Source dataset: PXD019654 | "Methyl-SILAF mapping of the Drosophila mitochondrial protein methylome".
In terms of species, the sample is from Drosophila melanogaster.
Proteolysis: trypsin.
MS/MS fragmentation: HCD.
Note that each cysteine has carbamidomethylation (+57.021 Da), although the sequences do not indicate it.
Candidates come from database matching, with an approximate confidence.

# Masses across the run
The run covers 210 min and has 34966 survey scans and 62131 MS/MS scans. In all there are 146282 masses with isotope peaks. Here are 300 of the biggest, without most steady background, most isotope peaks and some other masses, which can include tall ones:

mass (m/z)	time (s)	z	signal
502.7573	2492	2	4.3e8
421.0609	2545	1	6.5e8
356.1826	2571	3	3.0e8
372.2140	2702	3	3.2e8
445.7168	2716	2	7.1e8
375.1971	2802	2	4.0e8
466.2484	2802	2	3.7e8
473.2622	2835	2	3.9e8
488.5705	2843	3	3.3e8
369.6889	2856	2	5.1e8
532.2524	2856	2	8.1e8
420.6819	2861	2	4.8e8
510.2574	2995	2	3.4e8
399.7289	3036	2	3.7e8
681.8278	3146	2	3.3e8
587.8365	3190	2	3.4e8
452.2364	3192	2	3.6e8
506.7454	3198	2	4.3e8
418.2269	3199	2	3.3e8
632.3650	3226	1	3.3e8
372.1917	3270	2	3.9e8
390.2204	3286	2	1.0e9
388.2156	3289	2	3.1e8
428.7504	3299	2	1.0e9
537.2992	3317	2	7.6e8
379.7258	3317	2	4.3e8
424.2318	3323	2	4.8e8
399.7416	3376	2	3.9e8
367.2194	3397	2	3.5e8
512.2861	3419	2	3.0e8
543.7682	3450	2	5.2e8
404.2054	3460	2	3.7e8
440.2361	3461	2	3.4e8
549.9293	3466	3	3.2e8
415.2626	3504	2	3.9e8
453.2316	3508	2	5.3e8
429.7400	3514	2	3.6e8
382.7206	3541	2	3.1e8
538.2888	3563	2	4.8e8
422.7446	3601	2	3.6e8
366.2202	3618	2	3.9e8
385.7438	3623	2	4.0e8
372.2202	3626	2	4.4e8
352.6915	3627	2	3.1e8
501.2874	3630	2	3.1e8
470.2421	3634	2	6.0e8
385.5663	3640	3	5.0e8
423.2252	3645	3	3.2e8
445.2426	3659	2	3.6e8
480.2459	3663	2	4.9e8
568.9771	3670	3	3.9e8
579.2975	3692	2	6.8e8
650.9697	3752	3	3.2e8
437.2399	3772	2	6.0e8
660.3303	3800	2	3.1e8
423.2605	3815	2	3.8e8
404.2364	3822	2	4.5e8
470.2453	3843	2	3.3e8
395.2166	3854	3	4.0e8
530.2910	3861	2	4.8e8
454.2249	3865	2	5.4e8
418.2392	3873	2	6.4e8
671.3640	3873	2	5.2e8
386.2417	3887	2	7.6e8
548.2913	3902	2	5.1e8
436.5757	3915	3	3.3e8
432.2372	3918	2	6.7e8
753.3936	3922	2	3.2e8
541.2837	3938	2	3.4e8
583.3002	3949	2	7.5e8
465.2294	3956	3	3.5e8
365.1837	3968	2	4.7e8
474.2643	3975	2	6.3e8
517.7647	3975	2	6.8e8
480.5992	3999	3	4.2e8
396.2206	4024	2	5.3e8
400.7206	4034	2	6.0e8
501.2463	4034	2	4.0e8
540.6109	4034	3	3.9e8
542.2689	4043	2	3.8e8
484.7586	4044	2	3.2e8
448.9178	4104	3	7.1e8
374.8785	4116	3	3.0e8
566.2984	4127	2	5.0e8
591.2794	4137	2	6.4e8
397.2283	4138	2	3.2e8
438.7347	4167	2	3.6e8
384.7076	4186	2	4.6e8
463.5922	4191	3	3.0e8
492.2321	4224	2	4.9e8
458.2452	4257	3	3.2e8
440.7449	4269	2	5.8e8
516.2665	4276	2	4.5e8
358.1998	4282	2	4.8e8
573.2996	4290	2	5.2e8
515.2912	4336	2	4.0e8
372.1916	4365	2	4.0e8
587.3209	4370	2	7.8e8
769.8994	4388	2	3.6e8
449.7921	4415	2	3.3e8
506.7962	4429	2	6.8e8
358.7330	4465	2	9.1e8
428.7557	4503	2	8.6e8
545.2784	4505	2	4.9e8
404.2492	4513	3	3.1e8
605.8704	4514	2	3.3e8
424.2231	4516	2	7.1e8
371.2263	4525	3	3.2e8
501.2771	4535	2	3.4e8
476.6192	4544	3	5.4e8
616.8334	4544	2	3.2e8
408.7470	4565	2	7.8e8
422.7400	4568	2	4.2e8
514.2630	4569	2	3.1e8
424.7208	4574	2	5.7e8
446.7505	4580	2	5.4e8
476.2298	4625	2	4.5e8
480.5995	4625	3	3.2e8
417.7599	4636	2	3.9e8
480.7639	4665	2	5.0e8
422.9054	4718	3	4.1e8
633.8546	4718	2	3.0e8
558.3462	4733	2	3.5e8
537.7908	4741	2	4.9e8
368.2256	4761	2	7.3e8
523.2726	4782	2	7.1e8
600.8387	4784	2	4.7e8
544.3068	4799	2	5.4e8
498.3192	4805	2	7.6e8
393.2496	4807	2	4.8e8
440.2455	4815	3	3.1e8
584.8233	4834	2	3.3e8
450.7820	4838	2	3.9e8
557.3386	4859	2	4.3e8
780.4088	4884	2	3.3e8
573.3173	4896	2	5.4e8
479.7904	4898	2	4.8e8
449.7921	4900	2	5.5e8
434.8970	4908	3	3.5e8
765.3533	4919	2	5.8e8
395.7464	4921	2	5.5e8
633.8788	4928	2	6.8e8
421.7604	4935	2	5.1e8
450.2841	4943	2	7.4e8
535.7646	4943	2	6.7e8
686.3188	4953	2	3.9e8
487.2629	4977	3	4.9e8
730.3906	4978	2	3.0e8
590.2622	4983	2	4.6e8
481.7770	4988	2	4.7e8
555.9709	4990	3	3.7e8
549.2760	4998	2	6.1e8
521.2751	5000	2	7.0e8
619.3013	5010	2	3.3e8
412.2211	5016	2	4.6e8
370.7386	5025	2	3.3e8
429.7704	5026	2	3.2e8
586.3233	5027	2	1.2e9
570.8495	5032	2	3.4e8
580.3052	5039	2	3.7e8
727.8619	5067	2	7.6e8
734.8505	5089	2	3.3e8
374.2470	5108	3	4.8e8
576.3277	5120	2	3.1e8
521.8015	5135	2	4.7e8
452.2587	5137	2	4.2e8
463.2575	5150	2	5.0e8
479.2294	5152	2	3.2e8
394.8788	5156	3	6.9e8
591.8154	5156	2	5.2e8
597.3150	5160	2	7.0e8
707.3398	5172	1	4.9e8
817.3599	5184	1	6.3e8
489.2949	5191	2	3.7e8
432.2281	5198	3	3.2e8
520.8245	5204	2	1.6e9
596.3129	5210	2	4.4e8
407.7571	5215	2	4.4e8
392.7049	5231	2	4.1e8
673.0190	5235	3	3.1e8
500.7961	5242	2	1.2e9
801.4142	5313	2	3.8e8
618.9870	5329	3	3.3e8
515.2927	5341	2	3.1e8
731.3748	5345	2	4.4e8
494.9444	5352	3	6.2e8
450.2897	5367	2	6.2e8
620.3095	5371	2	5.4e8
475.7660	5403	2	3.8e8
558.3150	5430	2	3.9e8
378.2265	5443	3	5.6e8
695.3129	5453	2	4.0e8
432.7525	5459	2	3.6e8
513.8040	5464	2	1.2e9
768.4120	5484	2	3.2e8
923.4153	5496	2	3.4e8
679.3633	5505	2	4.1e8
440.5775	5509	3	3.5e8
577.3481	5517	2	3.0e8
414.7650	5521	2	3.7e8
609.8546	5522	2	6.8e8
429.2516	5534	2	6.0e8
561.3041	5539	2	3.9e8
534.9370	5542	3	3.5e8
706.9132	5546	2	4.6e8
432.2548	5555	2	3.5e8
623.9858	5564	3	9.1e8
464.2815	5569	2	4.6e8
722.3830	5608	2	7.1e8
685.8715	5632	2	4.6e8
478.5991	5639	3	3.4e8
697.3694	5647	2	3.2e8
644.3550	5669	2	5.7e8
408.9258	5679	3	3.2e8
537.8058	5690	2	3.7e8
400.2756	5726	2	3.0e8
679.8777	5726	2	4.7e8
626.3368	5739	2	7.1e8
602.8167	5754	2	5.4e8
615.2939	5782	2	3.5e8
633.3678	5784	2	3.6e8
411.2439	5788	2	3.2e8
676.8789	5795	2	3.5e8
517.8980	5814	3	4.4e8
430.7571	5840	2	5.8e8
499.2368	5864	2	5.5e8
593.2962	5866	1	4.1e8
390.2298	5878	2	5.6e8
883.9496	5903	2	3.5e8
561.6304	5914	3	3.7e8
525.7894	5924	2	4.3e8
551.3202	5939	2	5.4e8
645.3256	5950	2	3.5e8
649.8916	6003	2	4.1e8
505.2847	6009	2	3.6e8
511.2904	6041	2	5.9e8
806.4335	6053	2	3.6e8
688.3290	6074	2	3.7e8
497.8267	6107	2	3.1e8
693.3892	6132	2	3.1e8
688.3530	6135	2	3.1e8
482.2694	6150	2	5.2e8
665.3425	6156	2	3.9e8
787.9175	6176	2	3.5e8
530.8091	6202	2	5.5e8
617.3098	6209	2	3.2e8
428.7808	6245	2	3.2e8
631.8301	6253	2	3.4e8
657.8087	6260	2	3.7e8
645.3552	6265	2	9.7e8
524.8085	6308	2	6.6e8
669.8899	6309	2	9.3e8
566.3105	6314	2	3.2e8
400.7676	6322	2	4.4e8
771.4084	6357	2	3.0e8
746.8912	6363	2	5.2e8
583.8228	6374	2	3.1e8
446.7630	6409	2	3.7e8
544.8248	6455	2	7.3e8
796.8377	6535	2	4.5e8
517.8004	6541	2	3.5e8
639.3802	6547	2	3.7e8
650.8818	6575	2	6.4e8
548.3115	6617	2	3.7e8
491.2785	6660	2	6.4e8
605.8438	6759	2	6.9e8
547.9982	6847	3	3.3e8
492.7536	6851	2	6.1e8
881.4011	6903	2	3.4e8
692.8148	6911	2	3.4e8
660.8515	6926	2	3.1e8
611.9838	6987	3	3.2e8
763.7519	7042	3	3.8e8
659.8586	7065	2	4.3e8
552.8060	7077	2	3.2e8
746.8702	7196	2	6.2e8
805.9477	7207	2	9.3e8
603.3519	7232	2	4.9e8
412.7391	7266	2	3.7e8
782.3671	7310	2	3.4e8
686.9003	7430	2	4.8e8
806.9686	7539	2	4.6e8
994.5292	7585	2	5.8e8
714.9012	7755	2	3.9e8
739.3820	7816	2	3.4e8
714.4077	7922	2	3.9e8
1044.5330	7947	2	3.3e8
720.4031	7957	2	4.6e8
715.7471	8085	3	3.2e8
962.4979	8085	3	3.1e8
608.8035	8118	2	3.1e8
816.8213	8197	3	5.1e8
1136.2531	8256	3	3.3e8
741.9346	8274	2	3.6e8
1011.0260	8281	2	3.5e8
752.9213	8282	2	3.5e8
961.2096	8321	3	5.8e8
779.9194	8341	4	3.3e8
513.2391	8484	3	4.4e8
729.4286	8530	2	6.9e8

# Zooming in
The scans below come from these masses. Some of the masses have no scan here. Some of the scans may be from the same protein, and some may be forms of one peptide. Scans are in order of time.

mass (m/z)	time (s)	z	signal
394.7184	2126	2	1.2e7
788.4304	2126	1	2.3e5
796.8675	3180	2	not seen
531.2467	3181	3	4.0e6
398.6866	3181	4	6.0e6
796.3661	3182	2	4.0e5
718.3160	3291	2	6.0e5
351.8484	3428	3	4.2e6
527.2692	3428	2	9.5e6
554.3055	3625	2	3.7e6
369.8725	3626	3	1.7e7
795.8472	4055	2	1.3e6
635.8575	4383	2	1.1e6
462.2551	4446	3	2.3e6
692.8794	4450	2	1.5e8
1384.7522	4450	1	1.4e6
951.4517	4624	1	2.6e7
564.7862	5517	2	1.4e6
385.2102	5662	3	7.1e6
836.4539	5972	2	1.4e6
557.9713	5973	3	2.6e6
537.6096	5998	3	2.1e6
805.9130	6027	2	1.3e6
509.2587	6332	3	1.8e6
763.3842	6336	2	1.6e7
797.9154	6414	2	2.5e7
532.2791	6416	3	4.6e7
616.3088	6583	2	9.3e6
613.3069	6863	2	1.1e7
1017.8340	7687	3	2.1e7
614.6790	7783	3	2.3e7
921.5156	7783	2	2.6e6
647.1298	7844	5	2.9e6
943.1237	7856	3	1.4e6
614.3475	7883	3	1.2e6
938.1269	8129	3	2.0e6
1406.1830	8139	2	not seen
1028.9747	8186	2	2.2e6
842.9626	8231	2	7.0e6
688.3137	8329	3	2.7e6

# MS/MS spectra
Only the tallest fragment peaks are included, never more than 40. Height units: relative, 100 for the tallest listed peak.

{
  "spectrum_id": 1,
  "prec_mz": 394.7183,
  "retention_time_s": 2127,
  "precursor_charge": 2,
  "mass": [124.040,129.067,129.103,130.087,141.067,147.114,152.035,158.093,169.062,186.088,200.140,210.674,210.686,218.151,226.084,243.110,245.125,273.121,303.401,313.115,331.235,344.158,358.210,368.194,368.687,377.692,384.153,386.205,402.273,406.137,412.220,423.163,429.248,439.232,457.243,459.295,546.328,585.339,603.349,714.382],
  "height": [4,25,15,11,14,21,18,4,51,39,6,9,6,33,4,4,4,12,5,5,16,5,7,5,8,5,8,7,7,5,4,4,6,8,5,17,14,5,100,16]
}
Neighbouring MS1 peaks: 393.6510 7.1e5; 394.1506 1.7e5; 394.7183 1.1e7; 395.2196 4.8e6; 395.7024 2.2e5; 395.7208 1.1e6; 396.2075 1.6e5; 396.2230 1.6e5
Call: GQGSGALAK
Estimated confidence: 0.99
Protein: L-2-hydroxyglutarate dehydrogenase, mitochondrial (L2HGDH, Q9VJ28)
Peak labels: 603.349 is y(7), 169.062 is b(2)-NH3, 186.088 is b(2), 218.151 is y(2), 129.067 is int(GA), 147.114 is y(1), 459.295 is y(5), 331.235 is y(3), 714.382 is y(8)-NH3, 129.103 is y(1)-H2O, 546.328 is y(6), 273.121 is int(QGS), 130.087 is y(1)-NH3, 402.273 is y(4), 386.205 is precursor-NH3++, 200.140 is y(2)-H2O, 313.115 is b(4)-NH3, 585.339 is y(7)-H2O, 226.084 is b(3)-NH3, 158.093 is a(2), 243.110 is b(3)

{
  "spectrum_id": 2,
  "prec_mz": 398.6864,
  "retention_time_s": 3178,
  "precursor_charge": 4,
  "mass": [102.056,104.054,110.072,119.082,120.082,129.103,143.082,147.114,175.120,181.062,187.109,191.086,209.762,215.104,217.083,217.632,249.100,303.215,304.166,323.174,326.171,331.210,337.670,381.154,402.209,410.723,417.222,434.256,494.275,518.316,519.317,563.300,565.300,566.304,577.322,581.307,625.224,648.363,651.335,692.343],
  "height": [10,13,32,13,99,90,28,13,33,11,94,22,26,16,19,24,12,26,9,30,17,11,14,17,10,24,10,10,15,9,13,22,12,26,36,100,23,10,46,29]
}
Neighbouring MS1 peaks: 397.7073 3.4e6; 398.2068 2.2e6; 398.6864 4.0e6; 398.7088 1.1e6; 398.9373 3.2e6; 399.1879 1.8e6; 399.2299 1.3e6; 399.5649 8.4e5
Call: DEHQDFKEEMKR
Estimated confidence: 0.99
Protein: Small ribosomal subunit protein mS33 (mRpS33, Q9VEV5)
Peak labels: 120.082 is immonium F, 175.120 is y(1), 110.072 is immonium H, 323.174 is y(7)+++, 692.343 is y(5), 303.215 is y(2), 217.632 is y(3)++, 410.723 is y(6)++, 625.224 is b(5), 563.300 is y(4), 217.083 is a(2), 381.154 is int(HQD), 337.670 is y(5)-H2O++, 104.054 is immonium M, 434.256 is y(3), 102.056 is immonium E, 402.209 is y(6)-NH3++

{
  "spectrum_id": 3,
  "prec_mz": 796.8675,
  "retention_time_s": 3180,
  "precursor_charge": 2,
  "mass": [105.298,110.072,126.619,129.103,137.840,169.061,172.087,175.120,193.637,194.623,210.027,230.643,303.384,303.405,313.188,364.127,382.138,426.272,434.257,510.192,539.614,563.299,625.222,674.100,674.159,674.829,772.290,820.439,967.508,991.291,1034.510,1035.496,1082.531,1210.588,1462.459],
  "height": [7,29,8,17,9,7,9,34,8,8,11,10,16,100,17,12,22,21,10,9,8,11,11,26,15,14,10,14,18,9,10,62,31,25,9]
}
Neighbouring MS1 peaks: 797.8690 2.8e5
Call: DEHQDFKEEMKR isolated at M+1
Estimated confidence: 0.99
Protein: Small ribosomal subunit protein mS33 (mRpS33, Q9VEV5)
Peak labels: 175.120 is y(1), 1082.531 is y(8), 110.072 is immonium H, 1210.588 is y(9), 382.138 is b(3), 967.508 is y(7), 820.439 is y(6), 364.127 is b(3)-H2O, 563.299 is y(4), 625.222 is b(5), 434.257 is y(3), 772.290 is b(6), 510.192 is b(4)

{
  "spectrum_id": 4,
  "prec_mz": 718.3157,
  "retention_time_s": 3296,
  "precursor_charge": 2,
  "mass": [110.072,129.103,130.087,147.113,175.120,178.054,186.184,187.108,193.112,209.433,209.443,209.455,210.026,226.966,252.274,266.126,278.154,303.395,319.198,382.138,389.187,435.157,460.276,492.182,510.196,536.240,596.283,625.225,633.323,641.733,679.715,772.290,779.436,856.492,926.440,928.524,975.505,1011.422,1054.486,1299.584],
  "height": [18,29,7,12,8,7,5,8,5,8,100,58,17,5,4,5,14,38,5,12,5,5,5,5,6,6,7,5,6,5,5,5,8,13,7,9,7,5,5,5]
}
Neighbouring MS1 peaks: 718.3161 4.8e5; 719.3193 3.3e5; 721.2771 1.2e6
Compared with scan 2, the neutral mass is about 156.10 Da lighter. Recurring here: that scan's b(5). Moved by the same mass: scan 2's y(2) to 147.113 (y(1) here), y(3) to 278.154 (y(2) here), y(5) to 536.240 (y(4) here).
Call: DEHQDFKEEMK
Estimated confidence: 0.99
Protein: Small ribosomal subunit protein mS33 (mRpS33, Q9VEV5)
Peak labels: 129.103 is y(1)-H2O, 110.072 is immonium H, 278.154 is y(2), 147.113 is y(1), 382.138 is b(3), 596.283 is y(9)++, 926.440 is y(7), 130.087 is y(1)-NH3, 510.196 is b(4), 536.240 is y(4), 625.225 is b(5), 1054.486 is y(8), 772.290 is b(6), 1011.422 is b(8)-H2O, 492.182 is b(4)-H2O, 389.187 is y(3)-H2O

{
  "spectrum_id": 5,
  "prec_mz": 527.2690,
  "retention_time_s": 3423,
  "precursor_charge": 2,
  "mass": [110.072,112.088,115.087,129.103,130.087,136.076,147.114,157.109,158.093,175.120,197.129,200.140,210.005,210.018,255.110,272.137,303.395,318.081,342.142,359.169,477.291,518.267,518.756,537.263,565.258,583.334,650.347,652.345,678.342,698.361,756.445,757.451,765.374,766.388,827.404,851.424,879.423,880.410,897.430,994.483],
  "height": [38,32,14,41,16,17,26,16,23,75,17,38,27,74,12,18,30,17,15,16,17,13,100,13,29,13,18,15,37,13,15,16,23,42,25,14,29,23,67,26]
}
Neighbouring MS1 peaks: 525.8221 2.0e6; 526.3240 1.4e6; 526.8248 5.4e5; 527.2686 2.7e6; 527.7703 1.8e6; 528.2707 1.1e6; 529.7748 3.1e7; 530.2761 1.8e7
Call: RMNYLSNR
Estimated confidence: 0.99
Protein: Small ribosomal subunit protein mS33 (mRpS33, Q9VEV5)
Peak labels: 518.756 is precursor-NH3++, 175.120 is y(1), 897.430 is y(7), 766.388 is y(6), 678.342 is b(5), 112.088 is immonium R-NH3, 879.423 is b(7), 565.258 is b(4), 880.410 is y(7)-NH3, 158.093 is y(1)-NH3, 765.374 is b(6), 272.137 is y(2)-NH3, 650.347 is a(5), 136.076 is immonium Y, 359.169 is y(3)-NH3, 157.109 is y(1)-H2O, 652.345 is y(5), 851.424 is a(7), 537.263 is a(4), 518.267 is precursor-H2O++

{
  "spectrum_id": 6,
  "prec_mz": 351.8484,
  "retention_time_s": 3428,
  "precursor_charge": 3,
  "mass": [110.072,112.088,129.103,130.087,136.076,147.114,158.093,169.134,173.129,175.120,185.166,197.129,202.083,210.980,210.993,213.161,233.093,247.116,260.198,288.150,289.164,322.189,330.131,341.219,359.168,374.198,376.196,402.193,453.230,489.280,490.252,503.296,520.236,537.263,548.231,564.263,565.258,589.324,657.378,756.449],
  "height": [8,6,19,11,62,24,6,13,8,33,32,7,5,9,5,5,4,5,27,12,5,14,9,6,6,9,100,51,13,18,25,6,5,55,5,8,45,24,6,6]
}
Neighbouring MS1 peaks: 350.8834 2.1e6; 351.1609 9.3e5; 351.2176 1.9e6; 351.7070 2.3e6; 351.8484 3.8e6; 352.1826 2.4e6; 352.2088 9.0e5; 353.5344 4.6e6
Call: RMNYLSNR
Estimated confidence: 0.99
Protein: Small ribosomal subunit protein mS33 (mRpS33, Q9VEV5)
Peak labels: 376.196 is y(3), 136.076 is immonium Y, 537.263 is a(4), 402.193 is b(3), 565.258 is b(4), 175.120 is y(1), 489.280 is y(4), 288.150 is b(2), 374.198 is a(3), 158.093 is y(1)-NH3, 112.088 is immonium R-NH3, 359.168 is y(3)-NH3, 289.164 is y(2), 548.231 is b(4)-NH3, 202.083 is int(SN)

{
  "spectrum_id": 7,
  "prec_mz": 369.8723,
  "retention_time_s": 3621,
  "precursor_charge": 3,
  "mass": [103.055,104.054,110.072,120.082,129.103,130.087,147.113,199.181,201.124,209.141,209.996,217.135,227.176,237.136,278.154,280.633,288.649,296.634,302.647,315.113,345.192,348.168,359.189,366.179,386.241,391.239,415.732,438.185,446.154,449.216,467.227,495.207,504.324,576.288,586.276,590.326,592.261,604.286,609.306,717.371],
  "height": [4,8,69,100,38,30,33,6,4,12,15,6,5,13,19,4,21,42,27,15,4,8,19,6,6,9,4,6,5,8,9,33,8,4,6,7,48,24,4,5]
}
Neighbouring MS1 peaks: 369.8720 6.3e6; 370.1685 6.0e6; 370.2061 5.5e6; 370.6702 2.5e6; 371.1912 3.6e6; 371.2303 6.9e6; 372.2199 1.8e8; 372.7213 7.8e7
Call: HVETHLLMK
Estimated confidence: 0.99
Protein: Small ribosomal subunit protein mS33 (mRpS33, Q9VEV5)
Peak labels: 110.072 is immonium H, 129.103 is y(1)-H2O, 147.113 is y(1), 130.087 is y(1)-NH3, 302.647 is b(5)++, 604.286 is b(5), 359.189 is b(6)++, 278.154 is y(2), 237.136 is b(2), 209.141 is a(2), 467.227 is b(4), 391.239 is y(3), 449.216 is b(4)-H2O, 504.324 is y(4), 348.168 is b(3)-H2O, 104.054 is immonium M, 199.181 is int(LL-CO), 586.276 is b(5)-H2O, 366.179 is b(3), 227.176 is int(LL), 717.371 is b(6), 576.288 is a(5), 415.732 is b(7)++

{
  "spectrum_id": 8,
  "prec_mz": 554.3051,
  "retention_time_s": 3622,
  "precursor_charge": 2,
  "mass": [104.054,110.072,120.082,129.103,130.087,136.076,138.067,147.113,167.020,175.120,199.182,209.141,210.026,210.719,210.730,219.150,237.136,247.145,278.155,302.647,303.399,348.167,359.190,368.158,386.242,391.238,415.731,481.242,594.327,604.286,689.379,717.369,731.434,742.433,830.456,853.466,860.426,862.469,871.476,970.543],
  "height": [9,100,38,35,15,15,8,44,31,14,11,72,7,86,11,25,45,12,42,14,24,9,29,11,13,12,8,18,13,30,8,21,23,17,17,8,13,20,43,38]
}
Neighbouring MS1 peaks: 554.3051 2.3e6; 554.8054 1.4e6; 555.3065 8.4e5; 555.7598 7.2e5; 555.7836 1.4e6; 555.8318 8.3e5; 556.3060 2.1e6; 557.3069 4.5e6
Same neutral mass as scan 7, at another charge and at about the same time. Recurring here: that scan's b(5), b(5)++, b(6), b(6)++, b(7)++, y(1), y(2) and y(3).
Call: HVETHLLMK
Estimated confidence: 0.99
Protein: Small ribosomal subunit protein mS33 (mRpS33, Q9VEV5)
Peak labels: 110.072 is immonium H, 209.141 is a(2), 237.136 is b(2), 147.113 is y(1), 871.476 is y(7), 278.155 is y(2), 970.543 is y(8), 129.103 is y(1)-H2O, 604.286 is b(5), 359.190 is b(6)++, 717.369 is b(6), 481.242 is int(ETHL), 742.433 is y(6), 830.456 is b(7), 130.087 is y(1)-NH3, 302.647 is b(5)++, 391.238 is y(3), 368.158 is int(ETH), 104.054 is immonium M, 348.167 is b(3)-H2O, 853.466 is y(7)-H2O, 415.731 is b(7)++, 689.379 is a(6)

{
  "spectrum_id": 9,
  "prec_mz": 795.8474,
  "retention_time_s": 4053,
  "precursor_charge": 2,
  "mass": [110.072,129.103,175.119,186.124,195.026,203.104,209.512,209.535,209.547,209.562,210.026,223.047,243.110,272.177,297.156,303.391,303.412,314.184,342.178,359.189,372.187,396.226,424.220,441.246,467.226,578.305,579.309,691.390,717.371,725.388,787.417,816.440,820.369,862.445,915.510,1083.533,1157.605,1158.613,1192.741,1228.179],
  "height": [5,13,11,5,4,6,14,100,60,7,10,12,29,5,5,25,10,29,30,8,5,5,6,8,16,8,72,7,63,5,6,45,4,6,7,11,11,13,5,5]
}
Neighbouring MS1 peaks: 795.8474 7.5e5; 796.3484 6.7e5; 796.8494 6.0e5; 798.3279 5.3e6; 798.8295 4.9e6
Call: no reliable match

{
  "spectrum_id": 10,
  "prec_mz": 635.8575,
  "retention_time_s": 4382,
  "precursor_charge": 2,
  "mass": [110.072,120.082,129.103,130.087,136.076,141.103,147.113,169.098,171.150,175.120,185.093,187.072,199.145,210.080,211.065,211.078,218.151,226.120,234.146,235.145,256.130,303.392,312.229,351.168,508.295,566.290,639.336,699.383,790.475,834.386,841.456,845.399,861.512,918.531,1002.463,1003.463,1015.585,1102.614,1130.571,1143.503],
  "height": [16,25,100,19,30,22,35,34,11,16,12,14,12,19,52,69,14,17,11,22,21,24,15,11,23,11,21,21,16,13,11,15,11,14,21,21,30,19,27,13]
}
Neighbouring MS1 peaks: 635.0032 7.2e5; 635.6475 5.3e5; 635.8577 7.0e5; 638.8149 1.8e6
Call: APSPGATSSLAIAK
Estimated confidence: 0.99
Protein: L-2-hydroxyglutarate dehydrogenase, mitochondrial (L2HGDH, Q9VJ28)
Peak labels: 129.103 is y(1)-H2O, 147.113 is y(1), 169.098 is b(2), 1015.585 is y(11), 508.295 is y(11)++, 141.103 is a(2), 256.130 is b(3), 1102.614 is y(12), 130.087 is y(1)-NH3, 226.120 is int(PGA), 790.475 is y(8), 918.531 is y(10), 218.151 is y(2), 861.512 is y(9)

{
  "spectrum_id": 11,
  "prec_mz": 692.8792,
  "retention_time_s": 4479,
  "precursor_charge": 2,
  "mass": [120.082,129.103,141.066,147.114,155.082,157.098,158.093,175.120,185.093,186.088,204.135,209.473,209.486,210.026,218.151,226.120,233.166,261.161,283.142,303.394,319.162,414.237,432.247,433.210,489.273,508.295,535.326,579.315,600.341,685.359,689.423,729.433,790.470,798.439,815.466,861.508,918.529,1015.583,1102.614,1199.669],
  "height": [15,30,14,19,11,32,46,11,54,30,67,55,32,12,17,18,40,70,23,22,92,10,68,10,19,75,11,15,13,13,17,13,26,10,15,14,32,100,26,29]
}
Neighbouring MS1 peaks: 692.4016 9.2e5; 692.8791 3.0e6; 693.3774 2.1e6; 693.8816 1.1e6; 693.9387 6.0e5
Compared with scan 10, this peptide measures about 114.04 Da heavier. Recurring here: scan 10's y(1), y(2), y(8), y(9), y(10), y(11), y(11)++ and y(12). Shifted by that mass: that scan's b(2) to 283.142 (b(3) here).
Call: NAPSPGATSSLAIAK
Estimated confidence: 0.99
Protein: L-2-hydroxyglutarate dehydrogenase, mitochondrial (L2HGDH, Q9VJ28)
Peak labels: 1015.583 is y(11), 508.295 is y(11)++, 158.093 is a(2), 918.529 is y(10), 129.103 is y(1)-H2O, 186.088 is b(2), 1199.669 is y(13), 790.470 is y(8), 1102.614 is y(12), 283.142 is b(3), 147.114 is y(1), 226.120 is int(PGA), 689.423 is y(7), 218.151 is y(2), 861.508 is y(9), 600.341 is y(13)++

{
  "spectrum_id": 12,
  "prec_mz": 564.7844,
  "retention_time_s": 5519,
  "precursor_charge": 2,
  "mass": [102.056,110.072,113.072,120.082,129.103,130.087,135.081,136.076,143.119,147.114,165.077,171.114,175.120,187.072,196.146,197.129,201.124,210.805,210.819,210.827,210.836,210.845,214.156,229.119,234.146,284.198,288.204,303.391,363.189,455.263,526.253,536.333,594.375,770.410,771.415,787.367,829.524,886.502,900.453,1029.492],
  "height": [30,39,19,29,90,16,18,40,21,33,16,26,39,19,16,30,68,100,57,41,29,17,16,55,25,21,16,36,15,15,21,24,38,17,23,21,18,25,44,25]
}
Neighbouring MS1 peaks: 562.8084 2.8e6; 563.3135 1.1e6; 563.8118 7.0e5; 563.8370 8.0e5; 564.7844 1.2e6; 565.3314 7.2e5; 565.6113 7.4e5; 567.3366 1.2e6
Call: VELNFYESK
Estimated confidence: 0.99
Protein: MIP05919p (Dmel\CG4884, Q9VAX9)
Peak labels: 129.103 is y(1)-H2O, 201.124 is a(2), 229.119 is b(2), 900.453 is y(7), 136.076 is immonium Y, 147.114 is y(1), 102.056 is immonium E, 120.082 is immonium F, 234.146 is y(2), 1029.492 is y(8), 787.367 is y(6), 526.253 is y(4), 130.087 is y(1)-NH3, 363.189 is y(3)

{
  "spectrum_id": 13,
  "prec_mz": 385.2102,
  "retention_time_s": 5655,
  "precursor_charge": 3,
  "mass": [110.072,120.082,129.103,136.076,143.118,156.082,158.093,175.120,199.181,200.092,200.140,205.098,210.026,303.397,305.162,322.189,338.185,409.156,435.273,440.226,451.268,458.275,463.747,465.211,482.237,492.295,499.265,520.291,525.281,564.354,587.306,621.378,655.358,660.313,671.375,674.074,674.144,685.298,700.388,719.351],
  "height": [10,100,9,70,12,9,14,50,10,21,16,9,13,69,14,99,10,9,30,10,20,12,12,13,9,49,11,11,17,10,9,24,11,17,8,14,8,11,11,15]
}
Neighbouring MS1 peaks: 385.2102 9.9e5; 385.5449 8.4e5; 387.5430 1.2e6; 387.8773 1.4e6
Call: NLRDYGLFR
Estimated confidence: 0.99
Protein: Small ribosomal subunit protein mS33 (mRpS33, Q9VEV5)
Peak labels: 120.082 is immonium F, 322.189 is y(2), 136.076 is immonium Y, 175.120 is y(1), 492.295 is y(4), 435.273 is y(3), 200.140 is a(2), 719.351 is b(6), 305.162 is y(2)-NH3, 158.093 is y(1)-NH3, 463.747 is y(7)++, 655.358 is y(5), 499.265 is b(4), 520.291 is y(8)++, 482.237 is b(4)-NH3

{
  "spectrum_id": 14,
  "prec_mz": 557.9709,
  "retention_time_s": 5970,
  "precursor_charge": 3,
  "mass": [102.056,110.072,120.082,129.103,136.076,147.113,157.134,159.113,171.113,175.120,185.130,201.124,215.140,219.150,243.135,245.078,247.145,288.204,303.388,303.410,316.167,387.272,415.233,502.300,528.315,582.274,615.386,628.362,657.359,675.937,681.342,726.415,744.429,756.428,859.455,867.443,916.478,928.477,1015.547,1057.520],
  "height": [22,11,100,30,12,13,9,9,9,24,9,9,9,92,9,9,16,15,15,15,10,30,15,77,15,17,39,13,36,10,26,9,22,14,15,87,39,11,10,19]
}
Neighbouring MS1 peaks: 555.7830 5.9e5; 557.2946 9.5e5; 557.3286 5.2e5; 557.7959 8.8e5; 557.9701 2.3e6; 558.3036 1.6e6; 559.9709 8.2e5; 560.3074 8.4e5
Call: KSAQLEVGDEIDVIR
Estimated confidence: 0.99
Protein: MIP05919p (Dmel\CG4884, Q9VAX9)
Peak labels: 502.300 is y(4), 916.478 is y(8), 615.386 is y(5), 657.359 is b(6), 387.272 is y(3), 175.120 is y(1), 102.056 is immonium E, 744.429 is y(6), 1057.520 is b(10), 528.315 is b(5), 415.233 is b(4), 288.204 is y(2), 859.455 is y(7), 756.428 is b(7), 928.477 is b(9), 1015.547 is y(9), 215.140 is int(LE-CO), 726.415 is y(6)-H2O, 243.135 is int(LE), 245.078 is int(DE)

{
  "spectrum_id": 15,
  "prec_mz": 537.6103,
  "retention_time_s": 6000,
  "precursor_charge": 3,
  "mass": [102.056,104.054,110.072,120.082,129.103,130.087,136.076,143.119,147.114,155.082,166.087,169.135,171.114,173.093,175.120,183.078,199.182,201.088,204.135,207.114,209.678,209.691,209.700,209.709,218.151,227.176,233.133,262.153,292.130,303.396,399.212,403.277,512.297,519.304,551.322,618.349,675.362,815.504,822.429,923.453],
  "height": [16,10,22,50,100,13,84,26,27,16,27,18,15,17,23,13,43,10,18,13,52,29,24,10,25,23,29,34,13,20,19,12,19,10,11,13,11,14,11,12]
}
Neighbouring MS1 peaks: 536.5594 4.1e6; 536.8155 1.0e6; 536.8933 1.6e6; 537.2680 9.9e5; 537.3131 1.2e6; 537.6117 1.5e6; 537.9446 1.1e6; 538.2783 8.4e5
Call: M[+15.9949]IADKIENEFSIGK
Estimated confidence: 0.90
Protein: L-2-hydroxyglutarate dehydrogenase, mitochondrial (L2HGDH, Q9VJ28)
Peak labels: 129.103 is y(1)-H2O, 120.082 is immonium F, 233.133 is a(2), 147.114 is y(1), 204.135 is y(2), 102.056 is immonium E, 130.087 is y(1)-NH3, 923.453 is y(8), 551.322 is y(5), 104.054 is immonium M

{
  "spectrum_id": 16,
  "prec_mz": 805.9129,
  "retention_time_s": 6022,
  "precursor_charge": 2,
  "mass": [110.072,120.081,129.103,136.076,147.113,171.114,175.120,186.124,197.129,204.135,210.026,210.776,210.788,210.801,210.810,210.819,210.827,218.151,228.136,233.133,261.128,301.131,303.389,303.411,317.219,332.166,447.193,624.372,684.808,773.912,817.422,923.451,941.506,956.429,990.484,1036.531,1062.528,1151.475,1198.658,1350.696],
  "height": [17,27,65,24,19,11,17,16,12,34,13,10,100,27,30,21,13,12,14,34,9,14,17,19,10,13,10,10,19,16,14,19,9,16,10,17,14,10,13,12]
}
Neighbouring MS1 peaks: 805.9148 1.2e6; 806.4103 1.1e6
Same neutral mass as scan 15, at another charge and at about the same time. Recurring here: scan 15's y(1), y(2) and y(8).
Call: M[+15.9949]IADKIENEFSIGK
Estimated confidence: 0.99
Protein: L-2-hydroxyglutarate dehydrogenase, mitochondrial (L2HGDH, Q9VJ28)
Peak labels: 129.103 is y(1)-H2O, 233.133 is a(2), 204.135 is y(2), 120.081 is immonium F, 923.451 is y(8), 147.113 is y(1), 1036.531 is y(9), 186.124 is y(2)-H2O, 773.912 is precursor-CH4SO++, 817.422 is b(7), 332.166 is b(3), 197.129 is b(2)-CH4SO, 1350.696 is y(12), 447.193 is b(4), 624.372 is b(6)-CH4SO, 317.219 is y(3), 261.128 is b(2)

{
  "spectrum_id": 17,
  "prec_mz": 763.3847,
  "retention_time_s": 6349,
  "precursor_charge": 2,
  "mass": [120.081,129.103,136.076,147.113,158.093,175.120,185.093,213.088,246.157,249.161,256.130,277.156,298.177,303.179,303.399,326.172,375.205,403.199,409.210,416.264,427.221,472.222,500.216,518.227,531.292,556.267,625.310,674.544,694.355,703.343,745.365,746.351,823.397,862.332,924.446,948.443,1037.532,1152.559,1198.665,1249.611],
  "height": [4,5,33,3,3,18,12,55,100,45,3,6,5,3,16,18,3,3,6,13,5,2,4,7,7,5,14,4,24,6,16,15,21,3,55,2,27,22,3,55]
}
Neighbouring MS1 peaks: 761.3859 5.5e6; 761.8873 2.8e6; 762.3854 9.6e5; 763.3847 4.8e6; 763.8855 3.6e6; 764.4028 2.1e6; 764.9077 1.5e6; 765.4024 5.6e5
Call: YIPDITEYDIQR
Estimated confidence: 0.99
Protein: L-2-hydroxyglutarate dehydrogenase, mitochondrial (L2HGDH, Q9VJ28)
Peak labels: 213.088 is int(PD), 1249.611 is y(10), 924.446 is y(7), 249.161 is a(2), 136.076 is immonium Y, 1037.532 is y(8), 694.355 is y(5), 1152.559 is y(9), 823.397 is y(6), 326.172 is int(IPD), 175.120 is y(1), 625.310 is y(10)++, 416.264 is y(3), 185.093 is int(PD-CO), 531.292 is y(4), 277.156 is b(2), 427.221 is int(PDIT), 556.267 is int(PDITE), 158.093 is y(1)-NH3, 303.179 is y(2), 403.199 is y(6)-H2O++

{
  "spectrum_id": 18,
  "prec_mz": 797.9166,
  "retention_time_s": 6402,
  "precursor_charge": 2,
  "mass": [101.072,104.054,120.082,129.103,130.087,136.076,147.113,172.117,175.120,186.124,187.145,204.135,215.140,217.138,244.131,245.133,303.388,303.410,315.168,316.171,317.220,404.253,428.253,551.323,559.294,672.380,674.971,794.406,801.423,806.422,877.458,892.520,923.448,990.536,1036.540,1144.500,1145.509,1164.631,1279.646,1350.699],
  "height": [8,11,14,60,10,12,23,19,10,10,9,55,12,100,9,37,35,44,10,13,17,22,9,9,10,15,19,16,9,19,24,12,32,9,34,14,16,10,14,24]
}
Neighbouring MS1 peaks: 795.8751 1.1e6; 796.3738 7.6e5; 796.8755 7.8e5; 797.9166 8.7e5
Against scan 15, this peptide measures about 15.99 Da lighter. Recurring here: that scan's y(1), y(2), y(5) and y(8).
Call: MIADKIENEFSIGK
Estimated confidence: 0.99
Protein: L-2-hydroxyglutarate dehydrogenase, mitochondrial (L2HGDH, Q9VJ28)
Peak labels: 217.138 is a(2), 129.103 is y(1)-H2O, 204.135 is y(2), 245.133 is b(2), 1036.540 is y(9), 923.448 is y(8), 1350.699 is y(12), 147.113 is y(1), 404.253 is y(4), 317.220 is y(3), 794.406 is y(7), 672.380 is b(6), 120.082 is immonium F, 316.171 is b(3), 104.054 is immonium M, 186.124 is y(2)-H2O, 315.168 is int(ADK), 1164.631 is y(10), 559.294 is b(5), 130.087 is y(1)-NH3, 801.423 is b(7), 244.131 is int(DK), 551.323 is y(5), 428.253 is int(IADK)

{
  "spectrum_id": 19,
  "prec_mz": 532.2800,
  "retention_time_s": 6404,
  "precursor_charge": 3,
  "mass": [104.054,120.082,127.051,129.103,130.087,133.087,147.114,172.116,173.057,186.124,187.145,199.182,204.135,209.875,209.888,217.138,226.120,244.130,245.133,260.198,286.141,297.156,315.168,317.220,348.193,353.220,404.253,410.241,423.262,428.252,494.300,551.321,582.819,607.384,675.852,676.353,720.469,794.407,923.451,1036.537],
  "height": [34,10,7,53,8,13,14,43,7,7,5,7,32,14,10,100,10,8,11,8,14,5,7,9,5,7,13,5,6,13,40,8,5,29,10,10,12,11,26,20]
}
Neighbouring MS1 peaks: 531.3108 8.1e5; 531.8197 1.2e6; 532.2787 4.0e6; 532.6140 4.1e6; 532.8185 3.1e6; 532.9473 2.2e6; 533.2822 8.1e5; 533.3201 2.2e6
The same neutral mass as scan 18, at another charge and at about the same time. Shared peaks include that scan's y(1), y(2), y(3), y(4), y(5), y(7), y(8) and y(9).
Call: MIADKIENEFSIGK
Estimated confidence: 0.99
Protein: L-2-hydroxyglutarate dehydrogenase, mitochondrial (L2HGDH, Q9VJ28)
Peak labels: 217.138 is a(2), 129.103 is y(1)-H2O, 104.054 is immonium M, 204.135 is y(2), 923.451 is y(8), 1036.537 is y(9), 147.114 is y(1), 428.252 is int(IADK), 404.253 is y(4), 245.133 is b(2), 794.407 is y(7), 120.082 is immonium F, 676.353 is y(12)++ isotope, 675.852 is y(12)++, 317.220 is y(3), 244.130 is int(DK), 551.321 is y(5), 130.087 is y(1)-NH3, 315.168 is int(ADK), 186.124 is y(2)-H2O, 582.819 is y(10)++, 348.193 is int(FSI)

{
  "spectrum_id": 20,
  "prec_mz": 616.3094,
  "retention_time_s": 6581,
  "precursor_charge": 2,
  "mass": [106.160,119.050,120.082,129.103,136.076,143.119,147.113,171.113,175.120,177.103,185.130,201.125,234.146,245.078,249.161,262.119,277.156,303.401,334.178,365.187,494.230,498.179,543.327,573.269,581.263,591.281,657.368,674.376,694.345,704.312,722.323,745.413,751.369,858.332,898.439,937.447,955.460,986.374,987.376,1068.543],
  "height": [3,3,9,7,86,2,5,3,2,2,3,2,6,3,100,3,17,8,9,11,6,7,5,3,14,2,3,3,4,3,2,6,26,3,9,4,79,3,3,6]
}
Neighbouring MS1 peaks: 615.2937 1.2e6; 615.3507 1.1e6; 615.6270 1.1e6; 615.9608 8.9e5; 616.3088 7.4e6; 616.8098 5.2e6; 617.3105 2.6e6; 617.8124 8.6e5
Call: YIGFGLSEMSK
Estimated confidence: 0.99
Protein: L-2-hydroxyglutarate dehydrogenase, mitochondrial (L2HGDH, Q9VJ28)
Peak labels: 249.161 is a(2), 136.076 is immonium Y, 955.460 is y(9), 751.369 is y(7), 277.156 is b(2), 581.263 is y(5), 365.187 is y(3), 334.178 is b(3), 898.439 is y(8), 120.082 is immonium F, 129.103 is y(1)-H2O, 234.146 is y(2), 494.230 is y(4), 1068.543 is y(10), 147.113 is y(1), 937.447 is y(9)-H2O, 694.345 is y(6), 171.113 is int(IG), 262.119 is int(GFG), 201.125 is int(LS), 143.119 is int(IG-CO)

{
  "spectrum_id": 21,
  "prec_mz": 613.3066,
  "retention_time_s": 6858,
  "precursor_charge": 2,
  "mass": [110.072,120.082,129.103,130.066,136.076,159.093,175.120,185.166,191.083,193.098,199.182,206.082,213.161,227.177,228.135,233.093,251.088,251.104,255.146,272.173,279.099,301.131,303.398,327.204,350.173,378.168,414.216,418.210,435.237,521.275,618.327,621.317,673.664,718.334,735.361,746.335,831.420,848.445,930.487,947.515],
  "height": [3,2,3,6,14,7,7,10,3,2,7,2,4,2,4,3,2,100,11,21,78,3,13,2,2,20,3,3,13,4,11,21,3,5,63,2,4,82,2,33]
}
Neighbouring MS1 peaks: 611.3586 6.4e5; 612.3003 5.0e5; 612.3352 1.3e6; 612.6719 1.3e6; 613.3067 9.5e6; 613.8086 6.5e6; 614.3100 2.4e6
Call: DYVINWYPR
Estimated confidence: 0.99
Protein: Small ribosomal subunit protein mS33 (mRpS33, Q9VEV5)
Peak labels: 251.104 is a(2), 848.445 is y(6), 279.099 is b(2), 735.361 is y(5), 947.515 is y(7), 621.317 is y(4), 272.173 is y(2), 378.168 is b(3), 136.076 is immonium Y, 435.237 is y(3), 255.146 is y(2)-NH3, 185.166 is int(VI-CO), 175.120 is y(1), 159.093 is immonium W, 718.334 is y(5)-NH3, 831.420 is y(6)-NH3, 213.161 is int(VI), 228.135 is int(IN), 418.210 is y(3)-NH3, 414.216 is int(INW), 301.131 is int(NW), 327.204 is int(VIN), 930.487 is y(7)-NH3, 350.173 is a(3)

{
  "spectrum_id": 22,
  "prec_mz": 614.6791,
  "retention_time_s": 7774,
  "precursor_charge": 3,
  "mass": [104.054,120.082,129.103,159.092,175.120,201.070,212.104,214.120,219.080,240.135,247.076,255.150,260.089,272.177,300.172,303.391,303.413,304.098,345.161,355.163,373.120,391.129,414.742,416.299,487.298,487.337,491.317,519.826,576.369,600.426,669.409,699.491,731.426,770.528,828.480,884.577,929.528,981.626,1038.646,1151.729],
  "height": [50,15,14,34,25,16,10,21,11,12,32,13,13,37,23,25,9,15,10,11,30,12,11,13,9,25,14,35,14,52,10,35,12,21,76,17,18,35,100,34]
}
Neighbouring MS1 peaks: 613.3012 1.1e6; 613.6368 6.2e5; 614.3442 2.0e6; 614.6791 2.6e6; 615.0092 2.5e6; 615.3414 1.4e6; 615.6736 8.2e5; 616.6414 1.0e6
Call: MDGSIWLGPNAVLALKR isolated at M+1
Estimated confidence: 0.99
Protein: L-2-hydroxyglutarate dehydrogenase, mitochondrial (L2HGDH, Q9VJ28)
Peak labels: 1038.646 is y(10), 600.426 is y(5), 104.054 is immonium M, 272.177 is int(IW-CO), 981.626 is y(9), 519.826 is y(10)++, 699.491 is y(6), 159.092 is immonium W, 1151.729 is y(11), 247.076 is b(2), 373.120 is b(4)-H2O, 487.337 is y(4), 175.120 is y(1), 300.172 is int(IW), 770.528 is y(7), 884.577 is y(8), 304.098 is b(3), 491.317 is y(9)++, 576.369 is y(11)++, 416.299 is y(3), 260.089 is int(DGS), 391.129 is b(4), 219.080 is a(2), 212.104 is int(PN), 669.409 is y(12)++

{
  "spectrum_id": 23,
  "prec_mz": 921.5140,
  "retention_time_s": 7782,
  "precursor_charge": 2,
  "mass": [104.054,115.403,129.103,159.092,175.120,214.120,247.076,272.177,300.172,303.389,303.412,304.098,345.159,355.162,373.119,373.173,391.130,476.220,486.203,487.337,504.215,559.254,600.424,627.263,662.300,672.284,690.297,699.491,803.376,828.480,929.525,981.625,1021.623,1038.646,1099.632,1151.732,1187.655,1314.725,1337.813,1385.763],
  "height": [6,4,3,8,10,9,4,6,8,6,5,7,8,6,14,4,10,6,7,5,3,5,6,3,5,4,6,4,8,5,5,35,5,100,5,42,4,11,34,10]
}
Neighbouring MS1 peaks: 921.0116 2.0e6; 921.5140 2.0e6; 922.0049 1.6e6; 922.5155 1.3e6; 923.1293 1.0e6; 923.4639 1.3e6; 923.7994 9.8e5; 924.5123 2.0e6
Call: MDGSIWLGPNAVLALKR isolated at M+1
Estimated confidence: 0.99
Protein: L-2-hydroxyglutarate dehydrogenase, mitochondrial (L2HGDH, Q9VJ28)
Peak labels: 1038.646 is y(10), 1151.732 is y(11), 981.625 is y(9), 1337.813 is y(12), 373.119 is b(4)-H2O, 391.130 is b(4), 175.120 is y(1), 803.376 is b(7), 300.172 is int(IW), 159.092 is immonium W, 486.203 is b(5)-H2O, 304.098 is b(3), 476.220 is a(5), 690.297 is b(6), 104.054 is immonium M, 600.424 is y(5), 272.177 is int(IW-CO), 662.300 is a(6), 1021.623 is y(10)-NH3, 487.337 is y(4), 373.173 is int(DGSI), 247.076 is b(2), 699.491 is y(6), 672.284 is b(6)-H2O, 504.215 is b(5)

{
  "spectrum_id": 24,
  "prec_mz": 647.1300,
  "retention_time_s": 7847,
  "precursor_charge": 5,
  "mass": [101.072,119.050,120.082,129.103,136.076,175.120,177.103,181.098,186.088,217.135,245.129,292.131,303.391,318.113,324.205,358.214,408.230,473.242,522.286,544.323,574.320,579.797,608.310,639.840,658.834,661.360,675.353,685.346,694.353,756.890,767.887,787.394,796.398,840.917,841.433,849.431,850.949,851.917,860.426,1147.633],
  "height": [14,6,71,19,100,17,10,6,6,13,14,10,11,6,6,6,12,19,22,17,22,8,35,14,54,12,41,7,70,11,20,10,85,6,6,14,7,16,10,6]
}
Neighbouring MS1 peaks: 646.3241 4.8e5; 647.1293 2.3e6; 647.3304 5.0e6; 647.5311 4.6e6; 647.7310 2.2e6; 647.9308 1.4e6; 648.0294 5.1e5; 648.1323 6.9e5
Call: not identified

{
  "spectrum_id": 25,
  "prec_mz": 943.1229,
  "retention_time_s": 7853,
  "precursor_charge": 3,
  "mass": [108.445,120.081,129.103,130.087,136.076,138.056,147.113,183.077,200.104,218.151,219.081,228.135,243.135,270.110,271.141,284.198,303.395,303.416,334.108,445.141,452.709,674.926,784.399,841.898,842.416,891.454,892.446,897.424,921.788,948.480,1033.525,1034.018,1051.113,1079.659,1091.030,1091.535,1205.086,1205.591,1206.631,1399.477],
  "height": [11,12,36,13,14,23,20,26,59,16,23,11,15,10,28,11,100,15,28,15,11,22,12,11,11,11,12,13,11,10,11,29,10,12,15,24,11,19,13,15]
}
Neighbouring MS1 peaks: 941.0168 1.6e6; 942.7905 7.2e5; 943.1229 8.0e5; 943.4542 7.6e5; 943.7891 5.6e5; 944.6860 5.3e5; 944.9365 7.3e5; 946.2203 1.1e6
Call: AQAM[+15.9949]DLDGNLVDDFVFDRGQGSGALAK isolated at M+1
Estimated confidence: 0.85
Protein: L-2-hydroxyglutarate dehydrogenase, mitochondrial (L2HGDH, Q9VJ28)
Peak labels: 200.104 is b(2), 129.103 is y(1)-H2O, 1034.018 is y(20)++ isotope, 334.108 is int(AM[+15.9949]D), 271.141 is b(3), 183.077 is b(2)-NH3, 1091.535 is y(21)++ isotope, 147.113 is y(1), 1205.591 is y(23)++ isotope, 218.151 is y(2), 1091.030 is y(21)++, 130.087 is y(1)-NH3, 1206.631 is y(12), 784.399 is y(15)++, 120.081 is immonium F, 1205.086 is y(23)++, 891.454 is y(17)++, 1033.525 is y(20)++

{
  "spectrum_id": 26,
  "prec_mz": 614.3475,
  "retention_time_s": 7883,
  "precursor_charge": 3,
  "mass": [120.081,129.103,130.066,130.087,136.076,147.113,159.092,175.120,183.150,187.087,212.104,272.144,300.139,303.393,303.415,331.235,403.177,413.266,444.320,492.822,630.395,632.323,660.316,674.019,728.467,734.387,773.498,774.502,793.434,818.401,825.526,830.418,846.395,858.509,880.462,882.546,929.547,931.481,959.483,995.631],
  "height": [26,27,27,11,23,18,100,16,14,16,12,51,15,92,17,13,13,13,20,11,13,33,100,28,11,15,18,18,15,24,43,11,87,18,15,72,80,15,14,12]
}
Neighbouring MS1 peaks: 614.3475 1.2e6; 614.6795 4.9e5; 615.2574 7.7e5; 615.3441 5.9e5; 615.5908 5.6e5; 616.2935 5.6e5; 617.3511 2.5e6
Call: RMDGSIWLGPNAVLALK
Estimated confidence: 0.99
Protein: L-2-hydroxyglutarate dehydrogenase, mitochondrial (L2HGDH, Q9VJ28)
Peak labels: 660.316 is b(6), 159.092 is immonium W, 846.395 is b(7), 882.546 is y(9), 825.526 is y(8), 632.323 is a(6), 129.103 is y(1)-H2O, 818.401 is a(7), 444.320 is y(4), 147.113 is y(1), 931.481 is a(8), 959.483 is b(8), 331.235 is y(3), 403.177 is b(3), 413.266 is y(8)++, 995.631 is y(10), 212.104 is int(PN), 130.087 is y(1)-NH3, 728.467 is y(7)

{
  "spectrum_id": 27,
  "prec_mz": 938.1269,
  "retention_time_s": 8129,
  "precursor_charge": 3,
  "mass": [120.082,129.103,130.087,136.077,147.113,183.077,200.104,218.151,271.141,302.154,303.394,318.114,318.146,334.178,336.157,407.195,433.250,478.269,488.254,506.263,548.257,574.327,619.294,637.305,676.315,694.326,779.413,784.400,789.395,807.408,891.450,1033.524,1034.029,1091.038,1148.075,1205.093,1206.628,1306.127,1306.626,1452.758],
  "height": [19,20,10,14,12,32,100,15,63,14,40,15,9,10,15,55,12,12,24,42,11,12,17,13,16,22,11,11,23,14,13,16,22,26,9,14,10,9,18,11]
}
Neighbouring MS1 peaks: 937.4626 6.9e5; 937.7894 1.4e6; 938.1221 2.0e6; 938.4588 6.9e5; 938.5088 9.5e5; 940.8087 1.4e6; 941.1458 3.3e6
Call: AQAMDLDGNLVDDFVFDRGQGSGALAK isolated at M+2
Estimated confidence: 0.90
Protein: L-2-hydroxyglutarate dehydrogenase, mitochondrial (L2HGDH, Q9VJ28)
Peak labels: 200.104 is b(2), 271.141 is b(3), 183.077 is b(2)-NH3, 1091.038 is y(21)++, 1034.029 is y(20)++ isotope, 129.103 is y(1)-H2O, 120.082 is immonium F, 1306.626 is y(25)++ isotope, 1033.524 is y(20)++, 318.114 is int(AMD), 218.151 is y(2), 1205.093 is y(23)++, 891.450 is y(17)++, 147.113 is y(1), 1452.758 is y(14), 784.400 is y(15)++, 1206.628 is y(12), 130.087 is y(1)-NH3, 1306.127 is y(25)++

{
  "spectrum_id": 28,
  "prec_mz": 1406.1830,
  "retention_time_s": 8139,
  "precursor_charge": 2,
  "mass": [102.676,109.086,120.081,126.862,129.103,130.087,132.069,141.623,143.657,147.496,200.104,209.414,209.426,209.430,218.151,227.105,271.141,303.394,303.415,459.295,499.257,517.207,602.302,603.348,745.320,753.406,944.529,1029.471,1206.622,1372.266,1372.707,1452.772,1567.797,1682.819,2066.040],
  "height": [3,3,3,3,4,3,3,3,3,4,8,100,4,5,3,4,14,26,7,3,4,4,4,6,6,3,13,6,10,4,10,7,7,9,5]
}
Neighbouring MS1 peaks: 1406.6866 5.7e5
Call: AQAMDLDGNLVDDFVFDRGQGSGALAK isolated at M+1
Estimated confidence: 0.99
Protein: L-2-hydroxyglutarate dehydrogenase, mitochondrial (L2HGDH, Q9VJ28)
Peak labels: 271.141 is b(3), 944.529 is y(10), 1206.622 is y(12), 1682.819 is y(16), 200.104 is b(2), 1452.772 is y(14), 1567.797 is y(15), 1029.471 is b(10), 745.320 is b(7), 603.348 is y(7), 2066.040 is y(20), 129.103 is y(1)-H2O, 517.207 is b(5), 459.295 is y(5), 218.151 is y(2), 120.081 is immonium F, 130.087 is y(1)-NH3

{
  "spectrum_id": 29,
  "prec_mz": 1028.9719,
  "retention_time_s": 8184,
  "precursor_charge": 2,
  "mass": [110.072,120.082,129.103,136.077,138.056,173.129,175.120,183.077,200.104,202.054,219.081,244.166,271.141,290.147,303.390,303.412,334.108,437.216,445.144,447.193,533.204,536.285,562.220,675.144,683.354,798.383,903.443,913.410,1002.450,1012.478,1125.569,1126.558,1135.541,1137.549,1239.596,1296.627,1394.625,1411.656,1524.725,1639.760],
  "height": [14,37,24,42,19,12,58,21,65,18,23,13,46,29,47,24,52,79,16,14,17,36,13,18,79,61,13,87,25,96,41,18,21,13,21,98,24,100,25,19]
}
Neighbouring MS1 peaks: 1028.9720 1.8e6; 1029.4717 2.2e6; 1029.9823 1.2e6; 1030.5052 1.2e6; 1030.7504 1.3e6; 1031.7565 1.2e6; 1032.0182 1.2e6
Call: AQAM[+15.9949]DLDGNLVDDFVFDR
Estimated confidence: 0.99
Protein: L-2-hydroxyglutarate dehydrogenase, mitochondrial (L2HGDH, Q9VJ28)
Peak labels: 1411.656 is y(12), 1296.627 is y(11), 1012.478 is y(8), 913.410 is y(7), 437.216 is y(3), 683.354 is y(5), 200.104 is b(2), 798.383 is y(6), 175.120 is y(1), 334.108 is int(AM[+15.9949]D), 271.141 is b(3), 1125.569 is y(9), 120.082 is immonium F, 536.285 is y(4), 290.147 is y(2), 1394.625 is y(12)-NH3, 219.081 is int(AM[+15.9949]), 183.077 is b(2)-NH3, 1239.596 is y(10), 1639.760 is y(14), 533.204 is b(5), 447.193 is int(AM[+15.9949]DL)

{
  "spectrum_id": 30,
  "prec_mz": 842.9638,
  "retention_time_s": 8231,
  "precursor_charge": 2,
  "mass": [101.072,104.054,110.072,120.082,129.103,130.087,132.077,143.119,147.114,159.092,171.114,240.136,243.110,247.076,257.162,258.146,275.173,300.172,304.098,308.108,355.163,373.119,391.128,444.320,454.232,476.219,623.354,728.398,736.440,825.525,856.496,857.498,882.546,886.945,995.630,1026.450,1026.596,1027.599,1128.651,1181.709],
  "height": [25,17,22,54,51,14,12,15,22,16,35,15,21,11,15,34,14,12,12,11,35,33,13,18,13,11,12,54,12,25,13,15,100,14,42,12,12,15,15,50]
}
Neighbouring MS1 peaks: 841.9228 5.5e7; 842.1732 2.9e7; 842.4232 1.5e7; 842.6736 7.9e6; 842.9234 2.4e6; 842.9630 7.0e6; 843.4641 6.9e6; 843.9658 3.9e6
Compared with scan 26, this peptide measures about 156.11 Da lighter. Recurring here: that scan's y(1), y(4), y(8), y(9) and y(10). Moved by the same mass: scan 26's b(3) to 247.076 (b(2) here).
Call: MDGSIWLGPNAVLALK
Estimated confidence: 0.99
Protein: L-2-hydroxyglutarate dehydrogenase, mitochondrial (L2HGDH, Q9VJ28)
Peak labels: 882.546 is y(9), 129.103 is y(1)-H2O, 1181.709 is y(11), 995.630 is y(10), 258.146 is int(GSI), 373.119 is b(4)-H2O, 825.525 is y(8), 147.114 is y(1), 444.320 is y(4), 104.054 is immonium M, 159.092 is immonium W, 240.136 is int(GSI-H2O), 130.087 is y(1)-NH3, 391.128 is b(4), 304.098 is b(3), 247.076 is b(2)

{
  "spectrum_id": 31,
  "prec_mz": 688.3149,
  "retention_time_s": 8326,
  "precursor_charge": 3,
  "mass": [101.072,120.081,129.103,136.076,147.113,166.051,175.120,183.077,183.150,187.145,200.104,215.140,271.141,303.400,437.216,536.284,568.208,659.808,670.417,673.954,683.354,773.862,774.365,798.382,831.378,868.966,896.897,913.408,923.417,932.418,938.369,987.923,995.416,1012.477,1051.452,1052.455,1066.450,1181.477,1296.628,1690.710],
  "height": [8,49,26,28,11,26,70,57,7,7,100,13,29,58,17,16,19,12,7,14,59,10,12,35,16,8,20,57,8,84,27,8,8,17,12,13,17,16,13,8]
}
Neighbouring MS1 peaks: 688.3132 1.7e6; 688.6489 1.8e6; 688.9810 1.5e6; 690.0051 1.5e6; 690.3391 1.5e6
Compared with scan 29, the neutral mass is about 5.99 Da heavier. Recurring here: that scan's y(1), y(3), y(4), y(5), y(6), y(7), y(8) and y(11).
Call: AQAMDLDGNLVDDFVFDR and a sodium ion in place of a proton (+21.982 Da), position not fixed by the fragments
Estimated confidence: 0.90
Protein: L-2-hydroxyglutarate dehydrogenase, mitochondrial (L2HGDH, Q9VJ28)
Peak labels: 200.104 is b(2), 932.418 is y(16)++, 175.120 is y(1), 683.354 is y(5), 183.077 is b(2)-NH3, 913.408 is y(7), 120.081 is immonium F, 798.382 is y(6), 271.141 is b(3), 938.369 is b(9), 896.897 is y(15)++, 437.216 is y(3), 1012.477 is y(8), 536.284 is y(4), 831.378 is y(14)++, 1296.628 is y(11), 1052.455 is b(10) isotope, 774.365 is y(13)++ isotope, 1051.452 is b(10), 773.862 is y(13)++, 101.072 is immonium Q, 923.417 is y(16)-H2O++

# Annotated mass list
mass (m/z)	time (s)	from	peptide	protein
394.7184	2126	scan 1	GQGSGALAK	L2HGDH
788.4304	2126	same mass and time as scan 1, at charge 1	GQGSGALAK	L2HGDH
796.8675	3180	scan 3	DEHQDFKEEMKR isolated at M+1	mRpS33
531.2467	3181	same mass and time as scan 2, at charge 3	DEHQDFKEEMKR	mRpS33
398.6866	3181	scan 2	DEHQDFKEEMKR	mRpS33
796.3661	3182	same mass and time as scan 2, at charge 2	DEHQDFKEEMKR	mRpS33
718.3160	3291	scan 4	DEHQDFKEEMK	mRpS33
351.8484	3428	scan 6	RMNYLSNR	mRpS33
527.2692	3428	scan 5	RMNYLSNR	mRpS33
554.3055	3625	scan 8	HVETHLLMK	mRpS33
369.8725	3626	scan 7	HVETHLLMK	mRpS33
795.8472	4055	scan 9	unknown	-
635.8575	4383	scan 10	APSPGATSSLAIAK	L2HGDH
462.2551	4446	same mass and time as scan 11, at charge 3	NAPSPGATSSLAIAK	L2HGDH
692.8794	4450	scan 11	NAPSPGATSSLAIAK	L2HGDH
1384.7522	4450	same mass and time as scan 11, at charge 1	NAPSPGATSSLAIAK	L2HGDH
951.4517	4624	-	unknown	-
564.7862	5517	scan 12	VELNFYESK	MIP05919p (Q9VAX9)
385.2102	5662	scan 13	NLRDYGLFR	mRpS33
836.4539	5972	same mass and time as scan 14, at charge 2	KSAQLEVGDEIDVIR	MIP05919p (Q9VAX9)
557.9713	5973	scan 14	KSAQLEVGDEIDVIR	MIP05919p (Q9VAX9)
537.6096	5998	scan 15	M[+15.9949]IADKIENEFSIGK	L2HGDH
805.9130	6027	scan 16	M[+15.9949]IADKIENEFSIGK	L2HGDH
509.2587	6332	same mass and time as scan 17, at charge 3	YIPDITEYDIQR	L2HGDH
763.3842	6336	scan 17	YIPDITEYDIQR	L2HGDH
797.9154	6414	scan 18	MIADKIENEFSIGK	L2HGDH
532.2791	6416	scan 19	MIADKIENEFSIGK	L2HGDH
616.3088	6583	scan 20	YIGFGLSEMSK	L2HGDH
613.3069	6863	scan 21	DYVINWYPR	mRpS33
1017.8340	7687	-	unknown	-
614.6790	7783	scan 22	MDGSIWLGPNAVLALKR isolated at M+1	L2HGDH
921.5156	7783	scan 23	MDGSIWLGPNAVLALKR isolated at M+1	L2HGDH
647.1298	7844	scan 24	unknown	-
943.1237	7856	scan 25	AQAM[+15.9949]DLDGNLVDDFVFDRGQGSGALAK isolated at M+1	L2HGDH
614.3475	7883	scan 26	RMDGSIWLGPNAVLALK	L2HGDH
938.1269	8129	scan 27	AQAMDLDGNLVDDFVFDRGQGSGALAK isolated at M+2	L2HGDH
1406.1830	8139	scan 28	AQAMDLDGNLVDDFVFDRGQGSGALAK isolated at M+1	L2HGDH
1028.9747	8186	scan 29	AQAM[+15.9949]DLDGNLVDDFVFDR	L2HGDH
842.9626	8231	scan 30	MDGSIWLGPNAVLALK	L2HGDH
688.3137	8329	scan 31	AQAMDLDGNLVDDFVFDR and a sodium ion in place of a proton (+21.982 Da), position not fixed by the fragments	L2HGDH

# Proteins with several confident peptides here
- Scans 1, 10, 11, 15, 16, 17, 18, 19, 20, 22, 23, 25, 26, 27, 28, 29, 30 and 31: 11 peptides of L-2-hydroxyglutarate dehydrogenase, mitochondrial (L2HGDH, Q9VJ28). These scans cover residues 306-323, 352-362, 376-387, 394-420 and 427-455 of its 455 residues.
- Scans 2, 3, 4, 5, 6, 7, 8, 13 and 21: 6 peptides of Small ribosomal subunit protein mS33 (mRpS33, Q9VEV5). These scans cover residues 18-25 and 54-92 of its 113 residues.
- Scans 12 and 14: 2 peptides of MIP05919p (Dmel\CG4884, Q9VAX9). These scans cover residues 100-108 and 119-133 of its 189 residues.